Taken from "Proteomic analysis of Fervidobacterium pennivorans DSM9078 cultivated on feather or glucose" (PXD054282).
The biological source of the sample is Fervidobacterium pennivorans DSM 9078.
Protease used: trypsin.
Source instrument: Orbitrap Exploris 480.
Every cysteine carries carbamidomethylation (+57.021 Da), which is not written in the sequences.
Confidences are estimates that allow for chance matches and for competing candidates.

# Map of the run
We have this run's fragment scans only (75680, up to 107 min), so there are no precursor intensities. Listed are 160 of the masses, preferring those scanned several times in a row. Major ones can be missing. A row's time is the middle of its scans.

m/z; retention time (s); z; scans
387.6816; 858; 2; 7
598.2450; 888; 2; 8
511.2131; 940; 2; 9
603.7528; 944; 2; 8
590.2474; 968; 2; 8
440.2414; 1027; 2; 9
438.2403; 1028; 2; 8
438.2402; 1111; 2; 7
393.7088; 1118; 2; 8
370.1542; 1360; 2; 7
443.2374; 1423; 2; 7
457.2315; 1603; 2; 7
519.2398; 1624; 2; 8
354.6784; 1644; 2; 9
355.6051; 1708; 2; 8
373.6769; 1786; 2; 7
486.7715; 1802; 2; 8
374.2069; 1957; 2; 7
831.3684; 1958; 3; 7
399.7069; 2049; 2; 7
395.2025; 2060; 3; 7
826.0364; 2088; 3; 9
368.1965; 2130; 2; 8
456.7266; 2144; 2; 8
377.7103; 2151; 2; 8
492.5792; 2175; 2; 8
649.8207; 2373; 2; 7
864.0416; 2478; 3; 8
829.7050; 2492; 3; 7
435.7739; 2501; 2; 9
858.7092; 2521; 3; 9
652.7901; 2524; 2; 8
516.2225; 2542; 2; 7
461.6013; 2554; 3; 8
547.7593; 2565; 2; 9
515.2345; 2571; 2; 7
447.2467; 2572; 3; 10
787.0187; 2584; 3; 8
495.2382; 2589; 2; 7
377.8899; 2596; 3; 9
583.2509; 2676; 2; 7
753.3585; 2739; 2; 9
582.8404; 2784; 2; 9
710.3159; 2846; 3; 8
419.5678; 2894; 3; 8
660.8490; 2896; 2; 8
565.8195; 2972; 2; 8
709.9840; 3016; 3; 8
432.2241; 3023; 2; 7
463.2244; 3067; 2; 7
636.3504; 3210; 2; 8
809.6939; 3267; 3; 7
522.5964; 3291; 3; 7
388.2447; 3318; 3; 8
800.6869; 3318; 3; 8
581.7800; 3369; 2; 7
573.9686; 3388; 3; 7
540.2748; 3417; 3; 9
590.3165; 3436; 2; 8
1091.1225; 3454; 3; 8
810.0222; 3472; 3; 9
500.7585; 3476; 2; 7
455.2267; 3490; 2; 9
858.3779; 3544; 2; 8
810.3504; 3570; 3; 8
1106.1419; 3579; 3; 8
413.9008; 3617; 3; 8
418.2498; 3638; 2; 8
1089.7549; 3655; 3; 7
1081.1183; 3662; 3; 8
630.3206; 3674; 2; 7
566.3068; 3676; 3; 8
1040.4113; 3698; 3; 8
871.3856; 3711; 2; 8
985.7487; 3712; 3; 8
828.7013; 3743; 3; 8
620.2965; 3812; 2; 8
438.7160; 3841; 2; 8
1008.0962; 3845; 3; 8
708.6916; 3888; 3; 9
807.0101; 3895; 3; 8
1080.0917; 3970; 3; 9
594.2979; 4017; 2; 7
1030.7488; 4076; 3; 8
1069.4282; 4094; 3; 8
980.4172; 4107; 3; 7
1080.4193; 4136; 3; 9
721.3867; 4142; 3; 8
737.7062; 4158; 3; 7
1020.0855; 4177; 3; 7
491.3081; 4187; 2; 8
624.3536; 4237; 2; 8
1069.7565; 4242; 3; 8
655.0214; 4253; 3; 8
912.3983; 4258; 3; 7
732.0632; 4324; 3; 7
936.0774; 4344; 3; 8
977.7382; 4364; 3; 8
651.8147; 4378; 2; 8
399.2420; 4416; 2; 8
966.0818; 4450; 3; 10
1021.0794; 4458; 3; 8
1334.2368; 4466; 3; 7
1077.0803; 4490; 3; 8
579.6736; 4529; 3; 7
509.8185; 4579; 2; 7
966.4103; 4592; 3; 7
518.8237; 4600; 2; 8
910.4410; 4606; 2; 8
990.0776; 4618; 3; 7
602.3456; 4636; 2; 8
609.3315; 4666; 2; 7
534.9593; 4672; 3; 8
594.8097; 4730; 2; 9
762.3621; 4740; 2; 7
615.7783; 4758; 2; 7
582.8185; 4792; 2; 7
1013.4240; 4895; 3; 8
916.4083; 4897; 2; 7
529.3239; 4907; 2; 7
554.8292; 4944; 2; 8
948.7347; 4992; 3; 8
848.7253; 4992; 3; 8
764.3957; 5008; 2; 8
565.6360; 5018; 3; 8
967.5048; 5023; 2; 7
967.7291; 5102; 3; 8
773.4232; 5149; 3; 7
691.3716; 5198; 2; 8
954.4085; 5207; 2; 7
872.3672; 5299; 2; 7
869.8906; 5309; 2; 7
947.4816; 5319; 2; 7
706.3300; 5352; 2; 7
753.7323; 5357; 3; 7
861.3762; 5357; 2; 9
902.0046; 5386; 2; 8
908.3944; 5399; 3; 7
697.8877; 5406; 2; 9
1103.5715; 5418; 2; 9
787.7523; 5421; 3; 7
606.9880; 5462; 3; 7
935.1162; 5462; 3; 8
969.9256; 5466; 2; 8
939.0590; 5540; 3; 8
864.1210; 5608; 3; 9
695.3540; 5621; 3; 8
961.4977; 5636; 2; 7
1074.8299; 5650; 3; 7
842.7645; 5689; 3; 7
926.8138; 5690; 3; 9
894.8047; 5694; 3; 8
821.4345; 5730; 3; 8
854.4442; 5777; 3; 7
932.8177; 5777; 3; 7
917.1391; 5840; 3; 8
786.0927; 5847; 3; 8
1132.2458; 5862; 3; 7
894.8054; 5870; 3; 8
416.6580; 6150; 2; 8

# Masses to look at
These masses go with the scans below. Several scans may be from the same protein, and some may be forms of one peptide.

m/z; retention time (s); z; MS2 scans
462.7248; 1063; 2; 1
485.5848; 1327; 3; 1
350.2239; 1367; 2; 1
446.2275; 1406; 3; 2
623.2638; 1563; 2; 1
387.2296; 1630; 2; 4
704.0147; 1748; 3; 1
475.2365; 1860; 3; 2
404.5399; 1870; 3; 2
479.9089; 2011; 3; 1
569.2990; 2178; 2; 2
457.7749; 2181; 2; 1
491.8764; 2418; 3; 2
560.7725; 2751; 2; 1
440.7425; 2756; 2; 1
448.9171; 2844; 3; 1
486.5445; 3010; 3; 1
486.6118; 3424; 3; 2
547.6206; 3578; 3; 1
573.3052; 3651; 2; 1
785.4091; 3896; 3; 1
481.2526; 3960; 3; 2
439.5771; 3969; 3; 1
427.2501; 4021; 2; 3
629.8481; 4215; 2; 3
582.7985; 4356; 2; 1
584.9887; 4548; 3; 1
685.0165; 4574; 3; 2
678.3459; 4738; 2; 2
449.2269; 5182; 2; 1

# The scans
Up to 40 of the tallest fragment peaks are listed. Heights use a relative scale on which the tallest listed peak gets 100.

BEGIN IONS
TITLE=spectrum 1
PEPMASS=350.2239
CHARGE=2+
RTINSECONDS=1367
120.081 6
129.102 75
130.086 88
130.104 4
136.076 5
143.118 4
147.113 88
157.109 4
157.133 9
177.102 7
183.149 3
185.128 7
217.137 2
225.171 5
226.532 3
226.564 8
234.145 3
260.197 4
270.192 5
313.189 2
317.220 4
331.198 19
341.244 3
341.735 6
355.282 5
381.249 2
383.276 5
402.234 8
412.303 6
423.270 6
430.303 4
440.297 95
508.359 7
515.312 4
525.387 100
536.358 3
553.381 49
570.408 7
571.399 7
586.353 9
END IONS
Peaks accounted for: {"147.113": "y1 +K", "234.145": "y2 +S", "331.198": "y3 +P", "402.234": "y4 +A", "586.353": "y6 +AI", "185.128": "b2 +IA", "129.102": "y1-H2O", "130.086": "y1-NH3", "313.189": "y3-H2O", "157.133": "a2", "130.104": "y1-H2O 13C"}
Ranked matches:
1. IAIAPSK	secure, 99%

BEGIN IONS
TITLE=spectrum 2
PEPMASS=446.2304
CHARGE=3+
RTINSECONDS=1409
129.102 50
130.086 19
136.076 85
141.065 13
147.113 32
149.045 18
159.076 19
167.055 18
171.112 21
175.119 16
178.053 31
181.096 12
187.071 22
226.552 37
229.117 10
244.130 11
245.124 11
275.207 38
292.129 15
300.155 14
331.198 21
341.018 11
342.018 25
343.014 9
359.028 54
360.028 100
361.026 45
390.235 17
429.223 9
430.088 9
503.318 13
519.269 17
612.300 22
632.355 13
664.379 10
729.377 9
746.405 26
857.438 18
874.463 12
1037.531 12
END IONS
Peaks accounted for: {"147.113": "y1 +K", "275.207": "y2 +K", "390.235": "y3 +D", "503.318": "y4 +I", "632.355": "y5 +E", "746.405": "y6 +N", "874.463": "y7 +Q", "1037.531": "y8 +Y", "519.269": "y8++", "612.300": "y10++ +GE", "171.112": "b2 +LG", "300.155": "b3 +E", "129.102": "y1-H2O", "130.086": "y1-NH3", "729.377": "y6-NH3", "857.438": "y7-NH3", "429.223": "y7-NH3++", "136.076": "Y immonium"}
Ranked matches:
1. LGEYQNEIDKK	secure, 99%

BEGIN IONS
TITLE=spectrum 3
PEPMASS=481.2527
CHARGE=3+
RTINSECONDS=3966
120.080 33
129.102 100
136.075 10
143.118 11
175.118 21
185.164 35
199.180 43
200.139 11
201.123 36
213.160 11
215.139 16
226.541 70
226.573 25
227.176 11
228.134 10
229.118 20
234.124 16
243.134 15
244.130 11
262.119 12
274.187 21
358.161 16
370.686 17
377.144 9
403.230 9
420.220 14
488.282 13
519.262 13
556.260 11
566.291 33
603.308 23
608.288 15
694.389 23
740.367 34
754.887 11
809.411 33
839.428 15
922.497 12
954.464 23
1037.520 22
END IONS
Peaks accounted for: {"175.118": "y1 +R", "740.367": "y6", "370.686": "y6++", "608.288": "y10++", "227.176": "b2 +LL", "488.282": "b4 +NF", "603.308": "b5 +D", "839.428": "b7 +VH", "420.220": "b7++", "954.464": "b8 +D", "199.180": "a2", "358.161": "int DEL", "377.144": "int NFD", "120.080": "F immonium"}
Ranked matches:
1. LLNFDVHDELAR	secure, 99%

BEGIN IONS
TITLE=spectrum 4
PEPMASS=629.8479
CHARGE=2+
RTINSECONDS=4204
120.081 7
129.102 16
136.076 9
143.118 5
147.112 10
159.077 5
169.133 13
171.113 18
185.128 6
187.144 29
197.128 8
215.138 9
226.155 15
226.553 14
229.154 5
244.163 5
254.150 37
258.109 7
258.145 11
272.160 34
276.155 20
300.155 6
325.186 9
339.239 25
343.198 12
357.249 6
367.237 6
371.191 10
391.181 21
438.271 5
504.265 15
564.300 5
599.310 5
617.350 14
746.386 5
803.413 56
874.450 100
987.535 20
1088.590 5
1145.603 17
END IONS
Peaks accounted for: {"147.112": "y1 +K", "276.155": "y2 +E", "391.181": "y3 +D", "504.265": "y4 +L", "617.350": "y5 +L", "746.386": "y6 +E", "803.413": "y7 +G", "874.450": "y8 +A", "987.535": "y9 +I", "1088.590": "y10 +T", "1145.603": "y11 +G", "171.113": "b2 +LG", "272.160": "b3 +T", "129.102": "y1-H2O", "258.145": "y2-H2O", "564.300": "y11-H2O++", "254.150": "b3-H2O", "367.237": "b4-H2O", "438.271": "b5-H2O", "143.118": "a2", "244.163": "a3", "159.077": "int GT", "185.128": "int IA", "187.144": "int TI-CO", "197.128": "int TI-H2O", "215.138": "int TI", "258.109": "int AGE", "300.155": "int GEL", "343.198": "int GTIA", "371.191": "int IAGE"}
Ranked matches:
1. LGTIAGELLDEK	secure, 99%

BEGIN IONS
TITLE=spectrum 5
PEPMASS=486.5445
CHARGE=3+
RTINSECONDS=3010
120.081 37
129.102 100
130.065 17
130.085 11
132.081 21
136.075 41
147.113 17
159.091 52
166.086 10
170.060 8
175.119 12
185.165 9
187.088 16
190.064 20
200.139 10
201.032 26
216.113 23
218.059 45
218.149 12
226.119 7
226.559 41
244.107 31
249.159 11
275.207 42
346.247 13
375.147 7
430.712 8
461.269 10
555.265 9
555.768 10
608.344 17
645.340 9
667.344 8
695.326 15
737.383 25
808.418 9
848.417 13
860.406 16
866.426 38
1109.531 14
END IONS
Peaks accounted for: {"147.113": "y1 +K", "218.149": "y2 +A", "346.247": "y3 +K", "461.269": "y4 +D", "608.344": "y5 +F", "737.383": "y6 +E", "866.426": "y7 +E", "1109.531": "y9 +GW", "555.265": "y9++", "218.059": "b2 +GC", "129.102": "y1-H2O", "130.085": "y1-NH3", "200.139": "y2-H2O", "848.417": "y7-H2O", "190.064": "a2", "375.147": "int MGW", "120.081": "F immonium", "159.091": "W immonium", "555.768": "y9++ 13C"}
Ranked matches:
1. GCMGWEEFDKAK	secure, 99%

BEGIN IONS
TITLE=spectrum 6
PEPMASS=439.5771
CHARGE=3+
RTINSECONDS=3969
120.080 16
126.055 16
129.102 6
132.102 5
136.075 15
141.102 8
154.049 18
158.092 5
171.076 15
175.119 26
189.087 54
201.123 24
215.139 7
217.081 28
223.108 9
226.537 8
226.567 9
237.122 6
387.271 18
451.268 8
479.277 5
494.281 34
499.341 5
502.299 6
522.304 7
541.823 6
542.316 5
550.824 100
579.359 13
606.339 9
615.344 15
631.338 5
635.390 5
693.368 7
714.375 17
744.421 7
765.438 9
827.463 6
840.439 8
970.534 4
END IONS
Peaks accounted for: {"175.119": "y1 +R", "387.271": "y3 +LV", "502.299": "y4 +D", "631.338": "y5 +E", "744.421": "y6 +I", "494.281": "y8++ +SR", "550.824": "y9++ +L", "615.344": "y10++ +E", "217.081": "b2 +SE", "158.092": "y1-NH3", "970.534": "y8-NH3", "541.823": "y9-H2O++", "542.316": "y9-NH3++", "606.339": "y10-H2O++", "189.087": "a2", "201.123": "int LS"}
Ranked matches:
1. SELSRIEDLVR	secure, 99%

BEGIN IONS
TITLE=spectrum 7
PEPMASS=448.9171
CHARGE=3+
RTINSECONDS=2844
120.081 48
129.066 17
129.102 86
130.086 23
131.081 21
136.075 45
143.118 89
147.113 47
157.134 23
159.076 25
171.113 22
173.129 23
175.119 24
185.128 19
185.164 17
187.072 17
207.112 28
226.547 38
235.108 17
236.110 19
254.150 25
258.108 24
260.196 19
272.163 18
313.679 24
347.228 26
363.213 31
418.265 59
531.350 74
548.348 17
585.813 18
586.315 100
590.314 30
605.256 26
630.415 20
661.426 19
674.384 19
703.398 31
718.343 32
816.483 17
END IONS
Peaks accounted for: {"147.113": "y1 +K", "590.314": "y5", "703.398": "y6 +L", "816.483": "y7 +L", "159.076": "b2 +GT", "272.163": "b3 +I", "129.102": "y1-H2O", "130.086": "y1-NH3", "254.150": "b3-H2O", "131.081": "a2"}
Ranked matches:
1. GTIAGELLDEKAK	secure, 99%

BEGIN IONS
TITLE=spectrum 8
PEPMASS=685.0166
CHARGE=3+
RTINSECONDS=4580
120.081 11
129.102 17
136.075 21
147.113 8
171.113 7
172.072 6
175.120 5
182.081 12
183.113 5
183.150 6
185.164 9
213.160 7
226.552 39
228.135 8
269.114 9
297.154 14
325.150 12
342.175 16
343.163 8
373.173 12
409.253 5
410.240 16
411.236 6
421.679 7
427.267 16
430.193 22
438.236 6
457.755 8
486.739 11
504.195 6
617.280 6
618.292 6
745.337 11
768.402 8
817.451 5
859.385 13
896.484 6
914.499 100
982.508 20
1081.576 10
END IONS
Peaks accounted for: {"147.113": "y1 +K", "982.508": "y8", "1081.576": "y9 +V", "504.195": "b4", "617.280": "b5 +L", "745.337": "b6 +Q", "373.173": "b6++", "859.385": "b7 +N", "430.193": "b7++", "486.739": "b8++ +L", "129.102": "y1-H2O", "421.679": "b7-NH3++", "343.163": "int DNL", "136.075": "Y immonium"}
Ranked matches:
1. HHDNLQNLVSEYEILTK	probable, 90%

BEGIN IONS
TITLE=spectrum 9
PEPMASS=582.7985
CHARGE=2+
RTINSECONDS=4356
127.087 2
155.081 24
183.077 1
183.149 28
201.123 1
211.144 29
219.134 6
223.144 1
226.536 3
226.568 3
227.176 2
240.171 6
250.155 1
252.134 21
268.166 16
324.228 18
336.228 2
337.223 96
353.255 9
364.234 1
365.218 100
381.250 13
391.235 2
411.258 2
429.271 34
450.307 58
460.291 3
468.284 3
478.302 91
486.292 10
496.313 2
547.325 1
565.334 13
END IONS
Peaks accounted for: nothing assigned
Ranked matches:
1. GDVDNLGSIFK	uncertain, 60%

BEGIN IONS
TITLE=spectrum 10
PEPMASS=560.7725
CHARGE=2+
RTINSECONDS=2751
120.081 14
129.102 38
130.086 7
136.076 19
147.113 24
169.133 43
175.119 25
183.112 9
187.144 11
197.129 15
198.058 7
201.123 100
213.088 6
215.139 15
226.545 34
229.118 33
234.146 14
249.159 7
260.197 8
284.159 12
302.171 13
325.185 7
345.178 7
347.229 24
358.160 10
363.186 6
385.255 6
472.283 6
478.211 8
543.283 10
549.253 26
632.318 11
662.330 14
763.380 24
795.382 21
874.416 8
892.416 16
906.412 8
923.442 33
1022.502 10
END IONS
Peaks accounted for: {"147.113": "y1 +K", "234.146": "y2 +S", "363.186": "y3 +E", "478.211": "y4 +D", "549.253": "y5 +A", "662.330": "y6 +I", "763.380": "y7 +T", "892.416": "y8 +E", "229.118": "b2 +DL", "358.160": "b3 +E", "129.102": "y1-H2O", "130.086": "y1-NH3", "345.178": "y3-H2O", "874.416": "y8-H2O", "201.123": "a2", "187.144": "int TI-CO", "197.129": "int TI-H2O", "215.139": "int TI"}
Ranked matches:
1. DLETIADESK	secure, 99%

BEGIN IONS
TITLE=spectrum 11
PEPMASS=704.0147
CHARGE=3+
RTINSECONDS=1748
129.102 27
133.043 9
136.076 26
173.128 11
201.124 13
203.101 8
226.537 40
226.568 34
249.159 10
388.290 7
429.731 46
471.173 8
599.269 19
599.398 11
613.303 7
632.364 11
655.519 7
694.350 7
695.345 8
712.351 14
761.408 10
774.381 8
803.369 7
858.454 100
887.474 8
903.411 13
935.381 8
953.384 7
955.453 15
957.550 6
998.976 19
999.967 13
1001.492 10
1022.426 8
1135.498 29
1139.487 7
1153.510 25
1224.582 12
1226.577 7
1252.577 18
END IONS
Peaks accounted for: {"388.290": "y3 +KIK", "632.364": "y5 +DE", "761.408": "y6 +E", "858.454": "y7 +P", "429.731": "y7++", "712.351": "y12++", "955.453": "y16++", "998.976": "y17++ +S", "201.124": "b2 +IS", "903.411": "b8", "1153.510": "b10 +YS", "1252.577": "b11 +V", "129.102": "y1-H2O", "1135.498": "b10-H2O", "173.128": "a2", "1224.582": "a11", "471.173": "int PEDE", "599.269": "int PEDEK", "136.076": "Y immonium"}
Ranked matches:
1. ISSNERTDYSVPEDEKIK	secure, 99%

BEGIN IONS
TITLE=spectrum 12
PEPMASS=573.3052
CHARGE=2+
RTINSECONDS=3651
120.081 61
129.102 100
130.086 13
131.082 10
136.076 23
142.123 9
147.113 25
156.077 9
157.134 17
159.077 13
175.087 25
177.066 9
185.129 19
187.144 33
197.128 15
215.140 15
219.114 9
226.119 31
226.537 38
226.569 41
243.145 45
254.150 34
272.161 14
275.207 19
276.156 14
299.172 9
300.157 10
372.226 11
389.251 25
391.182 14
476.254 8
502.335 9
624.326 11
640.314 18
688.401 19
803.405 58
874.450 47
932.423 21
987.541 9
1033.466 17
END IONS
Relative to scan 4, the neutral mass is about 113.09 Da lighter. Recurring here: that scan's y1, y2, y3, y7, y8 and y9. Moved by the same mass: that scan's b3 to 159.077 (b2 here).
Peaks accounted for: {"147.113": "y1 +K", "276.156": "y2 +E", "391.182": "y3 +D", "803.405": "y7", "874.450": "y8 +A", "987.541": "y9 +I", "159.077": "b2 +GT", "272.161": "b3 +I", "129.102": "y1-H2O", "130.086": "y1-NH3", "254.150": "b3-H2O", "131.082": "a2", "300.157": "int GEL"}
Ranked matches:
1. GTIAGELLDEK	secure, 99%

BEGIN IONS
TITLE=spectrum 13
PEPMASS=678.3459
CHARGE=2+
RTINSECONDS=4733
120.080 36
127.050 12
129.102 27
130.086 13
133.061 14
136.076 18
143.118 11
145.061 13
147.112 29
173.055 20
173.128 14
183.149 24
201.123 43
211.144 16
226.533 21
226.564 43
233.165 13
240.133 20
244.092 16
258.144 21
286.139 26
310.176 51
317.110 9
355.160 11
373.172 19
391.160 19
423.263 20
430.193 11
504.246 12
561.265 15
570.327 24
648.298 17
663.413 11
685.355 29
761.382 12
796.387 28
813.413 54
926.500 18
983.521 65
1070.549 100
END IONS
Peaks accounted for: {"147.112": "y1 +K", "310.176": "y2 +Y", "423.263": "y3 +I", "570.327": "y4 +F", "685.355": "y5 +D", "813.413": "y6 +Q", "926.500": "y7 +I", "983.521": "y8 +G", "1070.549": "y9 +S", "173.055": "b2 +GD", "286.139": "b3 +I", "373.172": "b4 +S", "430.193": "b5 +G", "129.102": "y1-H2O", "130.086": "y1-NH3", "796.387": "y6-NH3", "355.160": "b4-H2O", "145.061": "a2", "258.144": "a3", "173.128": "int IS-CO", "201.123": "int IS", "244.092": "int QD", "391.160": "int QDF", "504.246": "int IQDF", "120.080": "F immonium", "136.076": "Y immonium"}
Ranked matches:
1. GDISGIQDFIYK	secure, 99%

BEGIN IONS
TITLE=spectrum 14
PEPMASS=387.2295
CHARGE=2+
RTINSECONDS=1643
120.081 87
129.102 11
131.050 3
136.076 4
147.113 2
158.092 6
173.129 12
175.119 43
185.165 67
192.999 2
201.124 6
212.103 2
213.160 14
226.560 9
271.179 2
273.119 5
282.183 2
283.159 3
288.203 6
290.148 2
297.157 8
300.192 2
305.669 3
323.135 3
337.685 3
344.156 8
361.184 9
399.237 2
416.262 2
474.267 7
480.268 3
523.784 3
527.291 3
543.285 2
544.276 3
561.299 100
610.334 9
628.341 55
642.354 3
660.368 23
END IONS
Peaks accounted for: {"175.119": "y1 +R", "290.148": "y2 +D", "361.184": "y3 +A", "474.267": "y4 +I", "561.299": "y5 +S", "660.368": "y6 +V", "213.160": "b2 +IV", "300.192": "b3 +S", "158.092": "y1-NH3", "273.119": "y2-NH3", "344.156": "y3-NH3", "543.285": "y5-H2O", "544.276": "y5-NH3", "642.354": "y6-H2O", "282.183": "b3-H2O", "185.165": "a2", "173.129": "int SI-CO", "201.124": "int SI"}
Ranked matches:
1. IVSIADR	secure, 99%

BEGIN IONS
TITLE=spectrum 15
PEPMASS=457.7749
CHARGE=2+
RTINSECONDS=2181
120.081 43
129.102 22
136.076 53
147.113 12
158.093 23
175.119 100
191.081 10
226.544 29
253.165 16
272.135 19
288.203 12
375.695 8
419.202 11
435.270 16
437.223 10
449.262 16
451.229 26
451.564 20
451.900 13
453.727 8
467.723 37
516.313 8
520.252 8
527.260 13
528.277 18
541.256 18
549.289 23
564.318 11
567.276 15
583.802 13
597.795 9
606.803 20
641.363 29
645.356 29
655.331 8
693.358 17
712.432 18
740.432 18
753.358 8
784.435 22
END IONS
Peaks accounted for: {"175.119": "y1 +R", "516.313": "y4 +ELV", "645.356": "y5 +E", "528.277": "b4", "641.363": "b5 +L", "740.432": "b6 +V", "158.093": "y1-NH3", "253.165": "b2-NH3", "712.432": "a6", "449.262": "precursor-NH3++"}
Ranked matches:
1. RIEELVR	secure, 98%
Probably co-isolated: RDFTREEFLR (3+, m/z 456.91): b2 272.135, y2 288.203, b3 419.202, y3 435.270, b4 520.252, y4 564.318, y5 693.358

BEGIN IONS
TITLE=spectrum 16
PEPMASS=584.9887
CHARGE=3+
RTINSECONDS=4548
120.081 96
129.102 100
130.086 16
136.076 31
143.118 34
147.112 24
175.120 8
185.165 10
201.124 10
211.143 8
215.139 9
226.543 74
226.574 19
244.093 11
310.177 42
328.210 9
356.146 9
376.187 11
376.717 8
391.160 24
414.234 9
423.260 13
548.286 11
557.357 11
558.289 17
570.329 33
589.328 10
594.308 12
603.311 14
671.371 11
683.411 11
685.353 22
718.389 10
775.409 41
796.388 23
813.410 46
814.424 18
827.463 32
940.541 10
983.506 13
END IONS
Against scan 13, this peptide measures about 397.27 Da heavier. The peaks in common include that scan's y1, y2, y3, y5, y6 and y8. Moved by the same mass: that scan's b2 to 570.329 (b6 here), b3 to 683.411 (b7 here), b5 to 827.463 (b9 here).
Peaks accounted for: {"147.112": "y1 +K", "310.177": "y2 +Y", "423.260": "y3 +I", "685.353": "y5 +DF", "813.410": "y6 +Q", "983.506": "y8 +GI", "570.329": "b6", "683.411": "b7 +I", "827.463": "b9 +SG", "414.234": "b9++", "940.541": "b10 +I", "130.086": "y1-NH3", "796.388": "y6-NH3", "376.717": "b8-H2O++", "129.102": "a2", "201.124": "int IS", "244.093": "int QD", "376.187": "int DFI", "391.160": "int QDF", "120.081": "F immonium", "136.076": "Y immonium"}
Ranked matches:
1. GVIKGDISGIQDFIYK	secure, 99%

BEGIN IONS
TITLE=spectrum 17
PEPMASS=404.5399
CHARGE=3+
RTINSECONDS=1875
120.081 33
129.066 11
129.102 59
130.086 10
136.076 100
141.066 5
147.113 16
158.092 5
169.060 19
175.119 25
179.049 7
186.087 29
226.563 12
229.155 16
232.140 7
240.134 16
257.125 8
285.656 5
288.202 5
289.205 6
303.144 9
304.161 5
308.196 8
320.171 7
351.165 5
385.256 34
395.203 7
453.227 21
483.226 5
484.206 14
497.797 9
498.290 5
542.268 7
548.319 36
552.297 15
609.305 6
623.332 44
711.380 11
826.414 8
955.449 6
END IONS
Peaks accounted for: {"229.155": "y2 +PL", "385.256": "y3 +R", "548.319": "y4 +Y", "711.380": "y5 +Y", "826.414": "y6 +D", "955.449": "y7 +E", "240.134": "b2-NH3", "120.081": "b2-H2O++", "484.206": "b4-NH3", "320.171": "int YR", "136.076": "Y immonium"}
Ranked matches:
1. QKEDYYRPL	secure, 99%

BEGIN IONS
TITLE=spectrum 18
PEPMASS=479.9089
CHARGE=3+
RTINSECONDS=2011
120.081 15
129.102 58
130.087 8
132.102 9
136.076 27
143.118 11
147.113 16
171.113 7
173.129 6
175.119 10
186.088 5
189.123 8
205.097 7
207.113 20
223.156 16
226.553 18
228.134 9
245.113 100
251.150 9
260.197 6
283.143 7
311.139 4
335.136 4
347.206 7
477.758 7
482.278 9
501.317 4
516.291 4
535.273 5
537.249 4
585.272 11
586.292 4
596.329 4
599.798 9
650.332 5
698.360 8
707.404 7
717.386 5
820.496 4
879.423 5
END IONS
Peaks accounted for: {"175.119": "y1 +R", "477.758": "y7++", "535.273": "y8++ +D", "599.798": "y9++ +E", "228.134": "y4-NH3++", "136.076": "Y immonium"}
Ranked matches:
1. [-17.0265]-QKEDYYRPLSR	probable, 90%

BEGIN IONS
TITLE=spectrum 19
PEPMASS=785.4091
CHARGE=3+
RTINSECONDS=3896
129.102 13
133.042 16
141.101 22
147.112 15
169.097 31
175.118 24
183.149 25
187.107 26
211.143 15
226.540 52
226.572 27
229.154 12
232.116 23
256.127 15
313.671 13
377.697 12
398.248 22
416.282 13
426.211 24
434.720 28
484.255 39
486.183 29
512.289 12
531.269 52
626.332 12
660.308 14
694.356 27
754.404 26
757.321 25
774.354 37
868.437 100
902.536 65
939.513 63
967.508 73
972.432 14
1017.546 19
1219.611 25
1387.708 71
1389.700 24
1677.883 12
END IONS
Peaks accounted for: {"147.112": "y1 +K", "416.282": "y4 +GVI", "902.536": "y8", "1017.546": "y9 +D", "1219.611": "y11 +SD", "1387.708": "y13 +PA", "694.356": "y13++", "398.248": "b3 +RLQ", "512.289": "b4 +N", "626.332": "b5 +N", "313.671": "b5++", "754.404": "b6 +Q", "377.697": "b6++", "868.437": "b7 +N", "434.720": "b7++", "967.508": "b8 +V", "484.255": "b8++", "129.102": "y1-H2O", "426.211": "b7-NH3++", "939.513": "a8", "141.101": "int PA-CO", "169.097": "int PA", "256.127": "int PAS", "486.183": "int PASDD"}
Ranked matches:
1. RLQNNQNVPASDDPELFGVIK	secure, 99%

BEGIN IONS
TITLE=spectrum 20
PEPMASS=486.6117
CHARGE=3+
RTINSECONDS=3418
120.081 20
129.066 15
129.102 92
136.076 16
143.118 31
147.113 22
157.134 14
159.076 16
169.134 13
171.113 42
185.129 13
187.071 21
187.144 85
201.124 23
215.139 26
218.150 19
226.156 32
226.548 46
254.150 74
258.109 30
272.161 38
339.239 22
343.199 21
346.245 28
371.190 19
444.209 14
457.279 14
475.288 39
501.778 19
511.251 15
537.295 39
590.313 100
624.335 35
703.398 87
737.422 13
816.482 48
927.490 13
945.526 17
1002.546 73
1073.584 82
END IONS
Relative to scan 7, this peptide measures about 113.08 Da heavier. The peaks in common include scan 7's y1, y5, y6 and y7. Shifted by that mass: that scan's b2 to 272.161 (b3 here).
Peaks accounted for: {"147.113": "y1 +K", "218.150": "y2 +A", "346.245": "y3 +K", "475.288": "y4 +E", "590.313": "y5 +D", "703.398": "y6 +L", "816.482": "y7 +L", "945.526": "y8 +E", "1002.546": "y9 +G", "501.778": "y9++", "1073.584": "y10 +A", "537.295": "y10++", "171.113": "b2 +LG", "272.161": "b3 +T", "129.102": "y1-H2O", "201.124": "y2-NH3", "457.279": "y4-H2O", "343.199": "y6-H2O++", "254.150": "b3-H2O", "624.335": "b7-H2O", "737.422": "b8-H2O", "143.118": "a2", "129.066": "int AG", "157.134": "int IA-CO", "159.076": "int GT", "185.129": "int IA", "187.071": "int GE", "187.144": "int TI-CO", "215.139": "int TI", "258.109": "int AGE", "371.190": "int IAGE", "444.209": "int DEKA"}
Ranked matches:
1. LGTIAGELLDEKAK	secure, 99%

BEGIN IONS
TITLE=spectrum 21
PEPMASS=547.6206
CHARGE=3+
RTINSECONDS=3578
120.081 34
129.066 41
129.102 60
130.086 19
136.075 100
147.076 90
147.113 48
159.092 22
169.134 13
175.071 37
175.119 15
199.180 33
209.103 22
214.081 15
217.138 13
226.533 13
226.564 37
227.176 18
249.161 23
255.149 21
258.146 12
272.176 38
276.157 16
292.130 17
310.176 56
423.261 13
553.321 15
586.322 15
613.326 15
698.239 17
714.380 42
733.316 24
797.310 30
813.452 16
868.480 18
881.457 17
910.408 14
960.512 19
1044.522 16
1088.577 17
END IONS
Peaks accounted for: {"147.113": "y1 +K", "310.176": "y2 +Y", "423.261": "y3 +I", "586.322": "y4 +Y", "714.380": "y6 +GA", "813.452": "y7 +V", "960.512": "y8 +F", "1088.577": "y9 +Q", "613.326": "y10++ +H", "175.071": "b2 +SS", "129.102": "y1-H2O", "130.086": "y1-NH3", "214.081": "b3-H2O", "147.076": "a2", "129.066": "int GA", "209.103": "int AH", "258.146": "int SGL", "292.130": "int GAY", "120.081": "F immonium", "136.075": "Y immonium"}
Ranked matches:
1. SSGLAHQFVGAYIYK	secure, 99%

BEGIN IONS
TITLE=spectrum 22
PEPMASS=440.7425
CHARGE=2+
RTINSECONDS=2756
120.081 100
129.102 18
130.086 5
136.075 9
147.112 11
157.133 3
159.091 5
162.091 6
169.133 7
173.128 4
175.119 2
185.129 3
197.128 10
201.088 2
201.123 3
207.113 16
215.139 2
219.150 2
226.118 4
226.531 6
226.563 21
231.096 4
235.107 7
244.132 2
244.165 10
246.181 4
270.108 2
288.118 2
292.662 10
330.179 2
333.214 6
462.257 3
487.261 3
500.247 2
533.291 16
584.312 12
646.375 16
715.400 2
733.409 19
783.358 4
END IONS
Peaks accounted for: {"147.112": "y1 +K", "246.181": "y2 +V", "333.214": "y3 +S", "462.257": "y4 +E", "533.291": "y5 +A", "646.375": "y6 +L", "733.409": "y7 +S", "235.107": "b2 +FS", "129.102": "y1-H2O", "130.086": "y1-NH3", "715.400": "y7-H2O", "330.179": "b3-H2O", "207.113": "a2", "157.133": "int LA-CO", "173.128": "int SL-CO", "185.129": "int LA", "201.088": "int AE", "201.123": "int SL", "270.108": "int AES-H2O", "288.118": "int AES", "120.081": "F immonium"}
Ranked matches:
1. FSLAESVK	secure, 99%

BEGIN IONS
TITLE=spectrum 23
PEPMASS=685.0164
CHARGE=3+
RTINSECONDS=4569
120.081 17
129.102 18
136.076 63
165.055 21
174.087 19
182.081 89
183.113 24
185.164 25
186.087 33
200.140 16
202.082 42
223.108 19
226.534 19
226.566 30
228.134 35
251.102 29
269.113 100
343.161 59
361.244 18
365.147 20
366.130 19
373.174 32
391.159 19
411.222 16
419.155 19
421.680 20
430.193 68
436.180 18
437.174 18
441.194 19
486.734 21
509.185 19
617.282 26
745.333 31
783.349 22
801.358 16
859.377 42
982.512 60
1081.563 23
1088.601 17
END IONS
The same precursor as scan 8 and at about the same time. Recurring here: that scan's b5, b6, b6++, b7, b7++, b8++, y8 and y9.
Peaks accounted for: {"361.244": "y3 +LTK", "982.512": "y8", "1081.563": "y9 +V", "617.282": "b5", "745.333": "b6 +Q", "373.174": "b6++", "859.377": "b7 +N", "430.193": "b7++", "486.734": "b8++ +L", "129.102": "y1-H2O", "421.680": "b7-NH3++", "343.161": "int DNL", "509.185": "int SEYE", "136.076": "Y immonium"}
Ranked matches:
1. HHDNLQNLVSEYEILTK	probable, 90%

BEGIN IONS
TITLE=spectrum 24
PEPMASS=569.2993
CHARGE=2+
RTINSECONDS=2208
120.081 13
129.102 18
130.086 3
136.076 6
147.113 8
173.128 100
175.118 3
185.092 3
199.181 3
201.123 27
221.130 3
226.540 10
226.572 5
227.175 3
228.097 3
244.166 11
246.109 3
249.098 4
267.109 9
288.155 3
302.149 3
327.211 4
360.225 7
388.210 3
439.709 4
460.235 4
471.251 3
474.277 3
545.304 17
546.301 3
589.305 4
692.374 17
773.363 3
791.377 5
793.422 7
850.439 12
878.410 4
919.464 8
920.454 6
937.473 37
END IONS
Peaks accounted for: {"147.113": "y1 +K", "360.225": "y3 +NV", "545.304": "y5 +GQ", "692.374": "y6 +F", "793.422": "y7 +T", "850.439": "y8 +G", "937.473": "y9 +S", "201.123": "b2 +SL", "288.155": "b3 +S", "129.102": "y1-H2O", "130.086": "y1-NH3", "471.251": "y4-NH3", "388.210": "y7-H2O++", "919.464": "y9-H2O", "920.454": "y9-NH3", "460.235": "y9-H2O++", "173.128": "a2", "228.097": "int SGT-H2O", "246.109": "int SGT", "120.081": "F immonium"}
Ranked matches:
1. SLSGTFGQNVK	secure, 99%

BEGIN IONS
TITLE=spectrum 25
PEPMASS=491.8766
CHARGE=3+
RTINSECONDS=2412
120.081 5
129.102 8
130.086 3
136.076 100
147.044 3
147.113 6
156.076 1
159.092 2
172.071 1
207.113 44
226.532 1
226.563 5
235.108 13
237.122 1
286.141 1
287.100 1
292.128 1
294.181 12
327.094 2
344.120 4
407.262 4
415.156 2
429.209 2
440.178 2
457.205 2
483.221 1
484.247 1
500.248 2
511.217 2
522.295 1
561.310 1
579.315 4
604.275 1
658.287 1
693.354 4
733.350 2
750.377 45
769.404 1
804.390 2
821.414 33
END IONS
Peaks accounted for: {"147.113": "y1 +K", "129.102": "y1-H2O", "130.086": "y1-NH3", "120.081": "F immonium", "159.092": "W immonium"}
Ranked matches:
1. GCM[+15.9949]GWEEFDKAK	uncertain, 60%
Probably co-isolated: YAGNGDIFK (2+, m/z 492.74): b2 235.108, b3 292.128, y2 294.181, y3 407.262, y4 522.295, y5 579.315, y6 693.354, y7 750.377, y8 821.414

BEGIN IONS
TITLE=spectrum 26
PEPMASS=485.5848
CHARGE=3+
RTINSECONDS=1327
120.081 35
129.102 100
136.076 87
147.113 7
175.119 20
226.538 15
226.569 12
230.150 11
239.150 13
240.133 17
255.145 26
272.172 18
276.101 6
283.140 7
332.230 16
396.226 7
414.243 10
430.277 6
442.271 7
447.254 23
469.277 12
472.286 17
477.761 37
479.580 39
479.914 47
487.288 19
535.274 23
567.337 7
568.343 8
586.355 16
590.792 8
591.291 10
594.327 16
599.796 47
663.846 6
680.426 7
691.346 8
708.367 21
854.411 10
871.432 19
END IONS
Against scan 18, this peptide measures about 17.03 Da heavier. Recurring here: that scan's y1, y7++, y8++ and y9++.
Peaks accounted for: {"175.119": "y1 +R", "472.286": "y4 +PLS", "396.226": "y6++ +YR", "477.761": "y7++ +Y", "535.274": "y8++ +D", "599.796": "y9++ +E", "663.846": "y10++ +K", "590.792": "y9-H2O++", "239.150": "b2-H2O", "240.133": "b2-NH3", "120.081": "b2-H2O++", "479.580": "precursor-H2O+++", "479.914": "precursor-NH3+++", "136.076": "Y immonium", "591.291": "y9-H2O++ 13C"}
Ranked matches:
1. QKEDYYRPLSR	secure, 99%

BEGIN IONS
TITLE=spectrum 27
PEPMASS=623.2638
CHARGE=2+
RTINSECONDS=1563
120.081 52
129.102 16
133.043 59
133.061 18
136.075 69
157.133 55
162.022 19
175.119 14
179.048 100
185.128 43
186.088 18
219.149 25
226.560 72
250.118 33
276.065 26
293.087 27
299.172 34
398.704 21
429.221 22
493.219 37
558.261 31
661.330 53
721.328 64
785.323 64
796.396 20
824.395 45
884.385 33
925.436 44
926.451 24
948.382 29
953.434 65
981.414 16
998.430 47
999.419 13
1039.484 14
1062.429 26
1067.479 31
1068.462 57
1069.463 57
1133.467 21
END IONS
Peaks accounted for: {"179.048": "y1 +C", "661.330": "b5", "824.395": "b6 +Y", "953.434": "b7 +E", "1067.479": "b8 +N", "276.065": "y2-NH3", "219.149": "a2", "796.396": "a6", "925.436": "a7", "1039.484": "a8", "120.081": "F immonium", "133.043": "C(cam) immonium", "136.075": "Y immonium"}
Ranked matches:
1. FVREEYENC	secure, 99%

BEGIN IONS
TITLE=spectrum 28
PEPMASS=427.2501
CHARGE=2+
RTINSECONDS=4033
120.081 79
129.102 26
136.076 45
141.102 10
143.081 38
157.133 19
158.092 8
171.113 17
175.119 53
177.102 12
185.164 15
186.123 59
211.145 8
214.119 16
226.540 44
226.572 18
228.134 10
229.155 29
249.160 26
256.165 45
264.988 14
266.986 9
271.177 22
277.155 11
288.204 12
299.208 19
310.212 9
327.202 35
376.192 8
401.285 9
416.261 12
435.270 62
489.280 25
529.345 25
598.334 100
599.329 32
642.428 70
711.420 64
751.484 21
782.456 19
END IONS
Peaks accounted for: {"175.119": "y1 +R", "288.204": "y2 +L", "435.270": "y3 +F", "598.334": "y4 +Y", "711.420": "y5 +L", "782.456": "y6 +A", "143.081": "b2 +AA", "256.165": "b3 +L", "158.092": "y1-NH3", "271.177": "y2-NH3", "249.160": "int LY-CO", "277.155": "int LY", "120.081": "F immonium", "136.076": "Y immonium"}
Ranked matches:
1. AALYFLR	secure, 99%

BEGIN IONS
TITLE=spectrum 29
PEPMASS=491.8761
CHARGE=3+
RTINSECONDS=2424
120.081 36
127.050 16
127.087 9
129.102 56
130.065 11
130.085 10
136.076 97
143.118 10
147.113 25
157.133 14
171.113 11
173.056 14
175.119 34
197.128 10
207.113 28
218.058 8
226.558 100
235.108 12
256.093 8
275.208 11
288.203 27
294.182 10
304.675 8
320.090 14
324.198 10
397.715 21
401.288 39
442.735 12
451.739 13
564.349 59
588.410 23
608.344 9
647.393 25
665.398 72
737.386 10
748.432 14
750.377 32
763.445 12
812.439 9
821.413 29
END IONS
Against scan 5, the neutral mass is about 15.99 Da heavier. Recurring here: that scan's b2, y1, y5 and y6.
Peaks accounted for: {"147.113": "y1 +K", "608.344": "y5", "304.675": "y5++", "737.386": "y6 +E", "218.058": "b2 +GC", "129.102": "y1-H2O", "130.085": "y1-NH3", "120.081": "F immonium"}
Ranked matches:
1. GCM[+15.9949]GWEEFDKAK	probable, 90%

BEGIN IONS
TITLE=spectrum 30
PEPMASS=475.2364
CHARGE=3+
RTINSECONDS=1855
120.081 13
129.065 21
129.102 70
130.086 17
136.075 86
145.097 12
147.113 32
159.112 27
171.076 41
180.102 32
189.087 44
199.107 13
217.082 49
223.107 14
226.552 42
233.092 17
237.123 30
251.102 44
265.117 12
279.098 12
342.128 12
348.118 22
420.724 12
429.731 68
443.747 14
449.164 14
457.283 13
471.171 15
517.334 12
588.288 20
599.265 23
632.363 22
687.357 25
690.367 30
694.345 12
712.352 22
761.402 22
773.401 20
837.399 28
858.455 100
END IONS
Against scan 11, this peptide measures about 686.33 Da lighter. Recurring here: that scan's y5, y6, y7 and y7++. Moved by the same mass: that scan's b8 to 217.082 (b2 here).
Peaks accounted for: {"147.113": "y1 +K", "517.334": "y4 +EKI", "632.363": "y5 +D", "761.402": "y6 +E", "858.455": "y7 +P", "429.731": "y7++", "217.082": "b2 +TD", "129.102": "y1-H2O", "130.086": "y1-NH3", "420.724": "y7-H2O++", "449.164": "b4-H2O", "189.087": "a2", "712.352": "precursor++", "223.107": "int YS-CO", "233.092": "int YS-H2O", "251.102": "int YS", "279.098": "int DY", "342.128": "int PED", "471.171": "int PEDE", "599.265": "int PEDEK", "136.075": "Y immonium"}
Ranked matches:
1. TDYSVPEDEKIK	secure, 99%

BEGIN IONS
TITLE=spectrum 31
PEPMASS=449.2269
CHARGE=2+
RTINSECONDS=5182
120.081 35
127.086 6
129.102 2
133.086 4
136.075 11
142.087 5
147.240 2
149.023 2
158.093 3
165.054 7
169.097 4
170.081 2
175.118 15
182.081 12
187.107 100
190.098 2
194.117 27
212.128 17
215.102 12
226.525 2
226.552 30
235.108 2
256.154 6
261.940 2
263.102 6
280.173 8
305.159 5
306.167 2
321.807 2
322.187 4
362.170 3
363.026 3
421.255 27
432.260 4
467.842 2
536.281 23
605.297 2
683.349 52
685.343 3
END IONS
Peaks accounted for: {"175.118": "y1 +R", "322.187": "y2 +F", "421.255": "y3 +V", "536.281": "y4 +D", "683.349": "y5 +F", "215.102": "b2 +DV", "362.170": "b3 +F", "158.093": "y1-NH3", "305.159": "y2-NH3", "187.107": "a2", "235.108": "int FD-CO", "263.102": "int FD", "120.081": "F immonium"}
Ranked matches:
1. DVFDVFR	secure, 98%

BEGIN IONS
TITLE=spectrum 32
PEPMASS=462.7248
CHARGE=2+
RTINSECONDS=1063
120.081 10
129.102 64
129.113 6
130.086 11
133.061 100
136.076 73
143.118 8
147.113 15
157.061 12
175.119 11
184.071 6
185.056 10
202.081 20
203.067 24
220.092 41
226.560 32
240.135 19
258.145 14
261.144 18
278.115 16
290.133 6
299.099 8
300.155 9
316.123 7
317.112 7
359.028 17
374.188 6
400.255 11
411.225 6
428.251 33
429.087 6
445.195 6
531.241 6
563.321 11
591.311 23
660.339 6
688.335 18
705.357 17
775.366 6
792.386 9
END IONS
Peaks accounted for: {"133.061": "y1 +N", "220.092": "y2 +S", "258.145": "b2 +KE", "428.251": "b4 +GL", "591.311": "b5 +Y", "705.357": "b6 +N", "792.386": "b7 +S", "202.081": "y2-H2O", "203.067": "y2-NH3", "316.123": "y3-H2O", "317.112": "y3-NH3", "240.135": "b2-H2O", "411.225": "b4-NH3", "688.335": "b6-NH3", "775.366": "b7-NH3", "400.255": "a4", "563.321": "a5", "278.115": "int YN", "300.155": "int EGL", "136.076": "Y immonium"}
Ranked matches:
1. KEGLYNSN	secure, 99%

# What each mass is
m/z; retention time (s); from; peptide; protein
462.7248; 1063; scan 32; KEGLYNSN; CRISPR system single-strand-specific deoxyribonuclease Cas10/Csm1 (subtype III-A) (H9UDM8)
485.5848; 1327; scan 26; QKEDYYRPLSR; CRISPR system single-strand-specific deoxyribonuclease Cas10/Csm1 (subtype III-A) (H9UDM8)
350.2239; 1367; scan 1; IAIAPSK; CRISPR system single-strand-specific deoxyribonuclease Cas10/Csm1 (subtype III-A) (H9UDM8)
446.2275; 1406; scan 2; LGEYQNEIDKK; CRISPR system single-strand-specific deoxyribonuclease Cas10/Csm1 (subtype III-A) (H9UDM8)
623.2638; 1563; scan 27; FVREEYENC; CRISPR system single-strand-specific deoxyribonuclease Cas10/Csm1 (subtype III-A) (H9UDM8)
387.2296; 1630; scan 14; IVSIADR; CRISPR system single-strand-specific deoxyribonuclease Cas10/Csm1 (subtype III-A) (H9UDM8)
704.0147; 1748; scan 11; ISSNERTDYSVPEDEKIK; CRISPR system single-strand-specific deoxyribonuclease Cas10/Csm1 (subtype III-A) (H9UDM8)
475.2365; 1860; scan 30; TDYSVPEDEKIK; CRISPR system single-strand-specific deoxyribonuclease Cas10/Csm1 (subtype III-A) (H9UDM8)
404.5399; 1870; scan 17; QKEDYYRPL; CRISPR system single-strand-specific deoxyribonuclease Cas10/Csm1 (subtype III-A) (H9UDM8)
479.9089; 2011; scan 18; [-17.0265]-QKEDYYRPLSR; CRISPR system single-strand-specific deoxyribonuclease Cas10/Csm1 (subtype III-A) (H9UDM8)
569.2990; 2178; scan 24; SLSGTFGQNVK; CRISPR system single-strand-specific deoxyribonuclease Cas10/Csm1 (subtype III-A) (H9UDM8)
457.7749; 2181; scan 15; RIEELVR; a variant or close relative of CRISPR system single-strand-specific deoxyribonuclease Cas10/Csm1 (subtype III-A) (H9UDM8)
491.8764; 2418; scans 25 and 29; GCM[+15.9949]GWEEFDKAK; CRISPR system single-strand-specific deoxyribonuclease Cas10/Csm1 (subtype III-A) (H9UDM8)
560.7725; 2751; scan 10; DLETIADESK; CRISPR system single-strand-specific deoxyribonuclease Cas10/Csm1 (subtype III-A) (H9UDM8)
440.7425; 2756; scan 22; FSLAESVK; CRISPR system single-strand-specific deoxyribonuclease Cas10/Csm1 (subtype III-A) (H9UDM8)
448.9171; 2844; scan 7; GTIAGELLDEKAK; CRISPR system single-strand-specific deoxyribonuclease Cas10/Csm1 (subtype III-A) (H9UDM8)
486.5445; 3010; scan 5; GCMGWEEFDKAK; CRISPR system single-strand-specific deoxyribonuclease Cas10/Csm1 (subtype III-A) (H9UDM8)
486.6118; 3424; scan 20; LGTIAGELLDEKAK; CRISPR system single-strand-specific deoxyribonuclease Cas10/Csm1 (subtype III-A) (H9UDM8)
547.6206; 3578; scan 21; SSGLAHQFVGAYIYK; CRISPR system single-strand-specific deoxyribonuclease Cas10/Csm1 (subtype III-A) (H9UDM8)
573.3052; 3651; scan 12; GTIAGELLDEK; CRISPR system single-strand-specific deoxyribonuclease Cas10/Csm1 (subtype III-A) (H9UDM8)
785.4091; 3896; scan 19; RLQNNQNVPASDDPELFGVIK; CRISPR system single-strand-specific deoxyribonuclease Cas10/Csm1 (subtype III-A) (H9UDM8)
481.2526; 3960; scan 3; LLNFDVHDELAR; CRISPR system single-strand-specific deoxyribonuclease Cas10/Csm1 (subtype III-A) (H9UDM8)
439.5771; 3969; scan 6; SELSRIEDLVR; CRISPR system single-strand-specific deoxyribonuclease Cas10/Csm1 (subtype III-A) (H9UDM8)
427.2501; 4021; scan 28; AALYFLR; CRISPR system single-strand-specific deoxyribonuclease Cas10/Csm1 (subtype III-A) (H9UDM8)
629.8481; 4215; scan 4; LGTIAGELLDEK; CRISPR system single-strand-specific deoxyribonuclease Cas10/Csm1 (subtype III-A) (H9UDM8)
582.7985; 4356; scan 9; GDVDNLGSIFK (uncertain); CRISPR system single-strand-specific deoxyribonuclease Cas10/Csm1 (subtype III-A) (H9UDM8), if the peptide is right
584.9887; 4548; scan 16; GVIKGDISGIQDFIYK; CRISPR system single-strand-specific deoxyribonuclease Cas10/Csm1 (subtype III-A) (H9UDM8)
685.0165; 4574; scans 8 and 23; HHDNLQNLVSEYEILTK; CRISPR system single-strand-specific deoxyribonuclease Cas10/Csm1 (subtype III-A) (H9UDM8)
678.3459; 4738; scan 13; GDISGIQDFIYK; CRISPR system single-strand-specific deoxyribonuclease Cas10/Csm1 (subtype III-A) (H9UDM8)
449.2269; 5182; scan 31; DVFDVFR; CRISPR system single-strand-specific deoxyribonuclease Cas10/Csm1 (subtype III-A) (H9UDM8)

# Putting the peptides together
- Scans 1, 2, 3, 4, 5, 6, 7, 8, 10, 11, 12, 13, 14, 15, 16, 17, 18, 19, 20, 21, 22, 23, 24, 26, 27, 28, 29, 30, 31 and 32: 27 peptides of CRISPR system single-strand-specific deoxyribonuclease Cas10/Csm1 (subtype III-A) (Ferpe_1554, H9UDM8) or of its close relatives. Scans 9 and 25 may belong here too.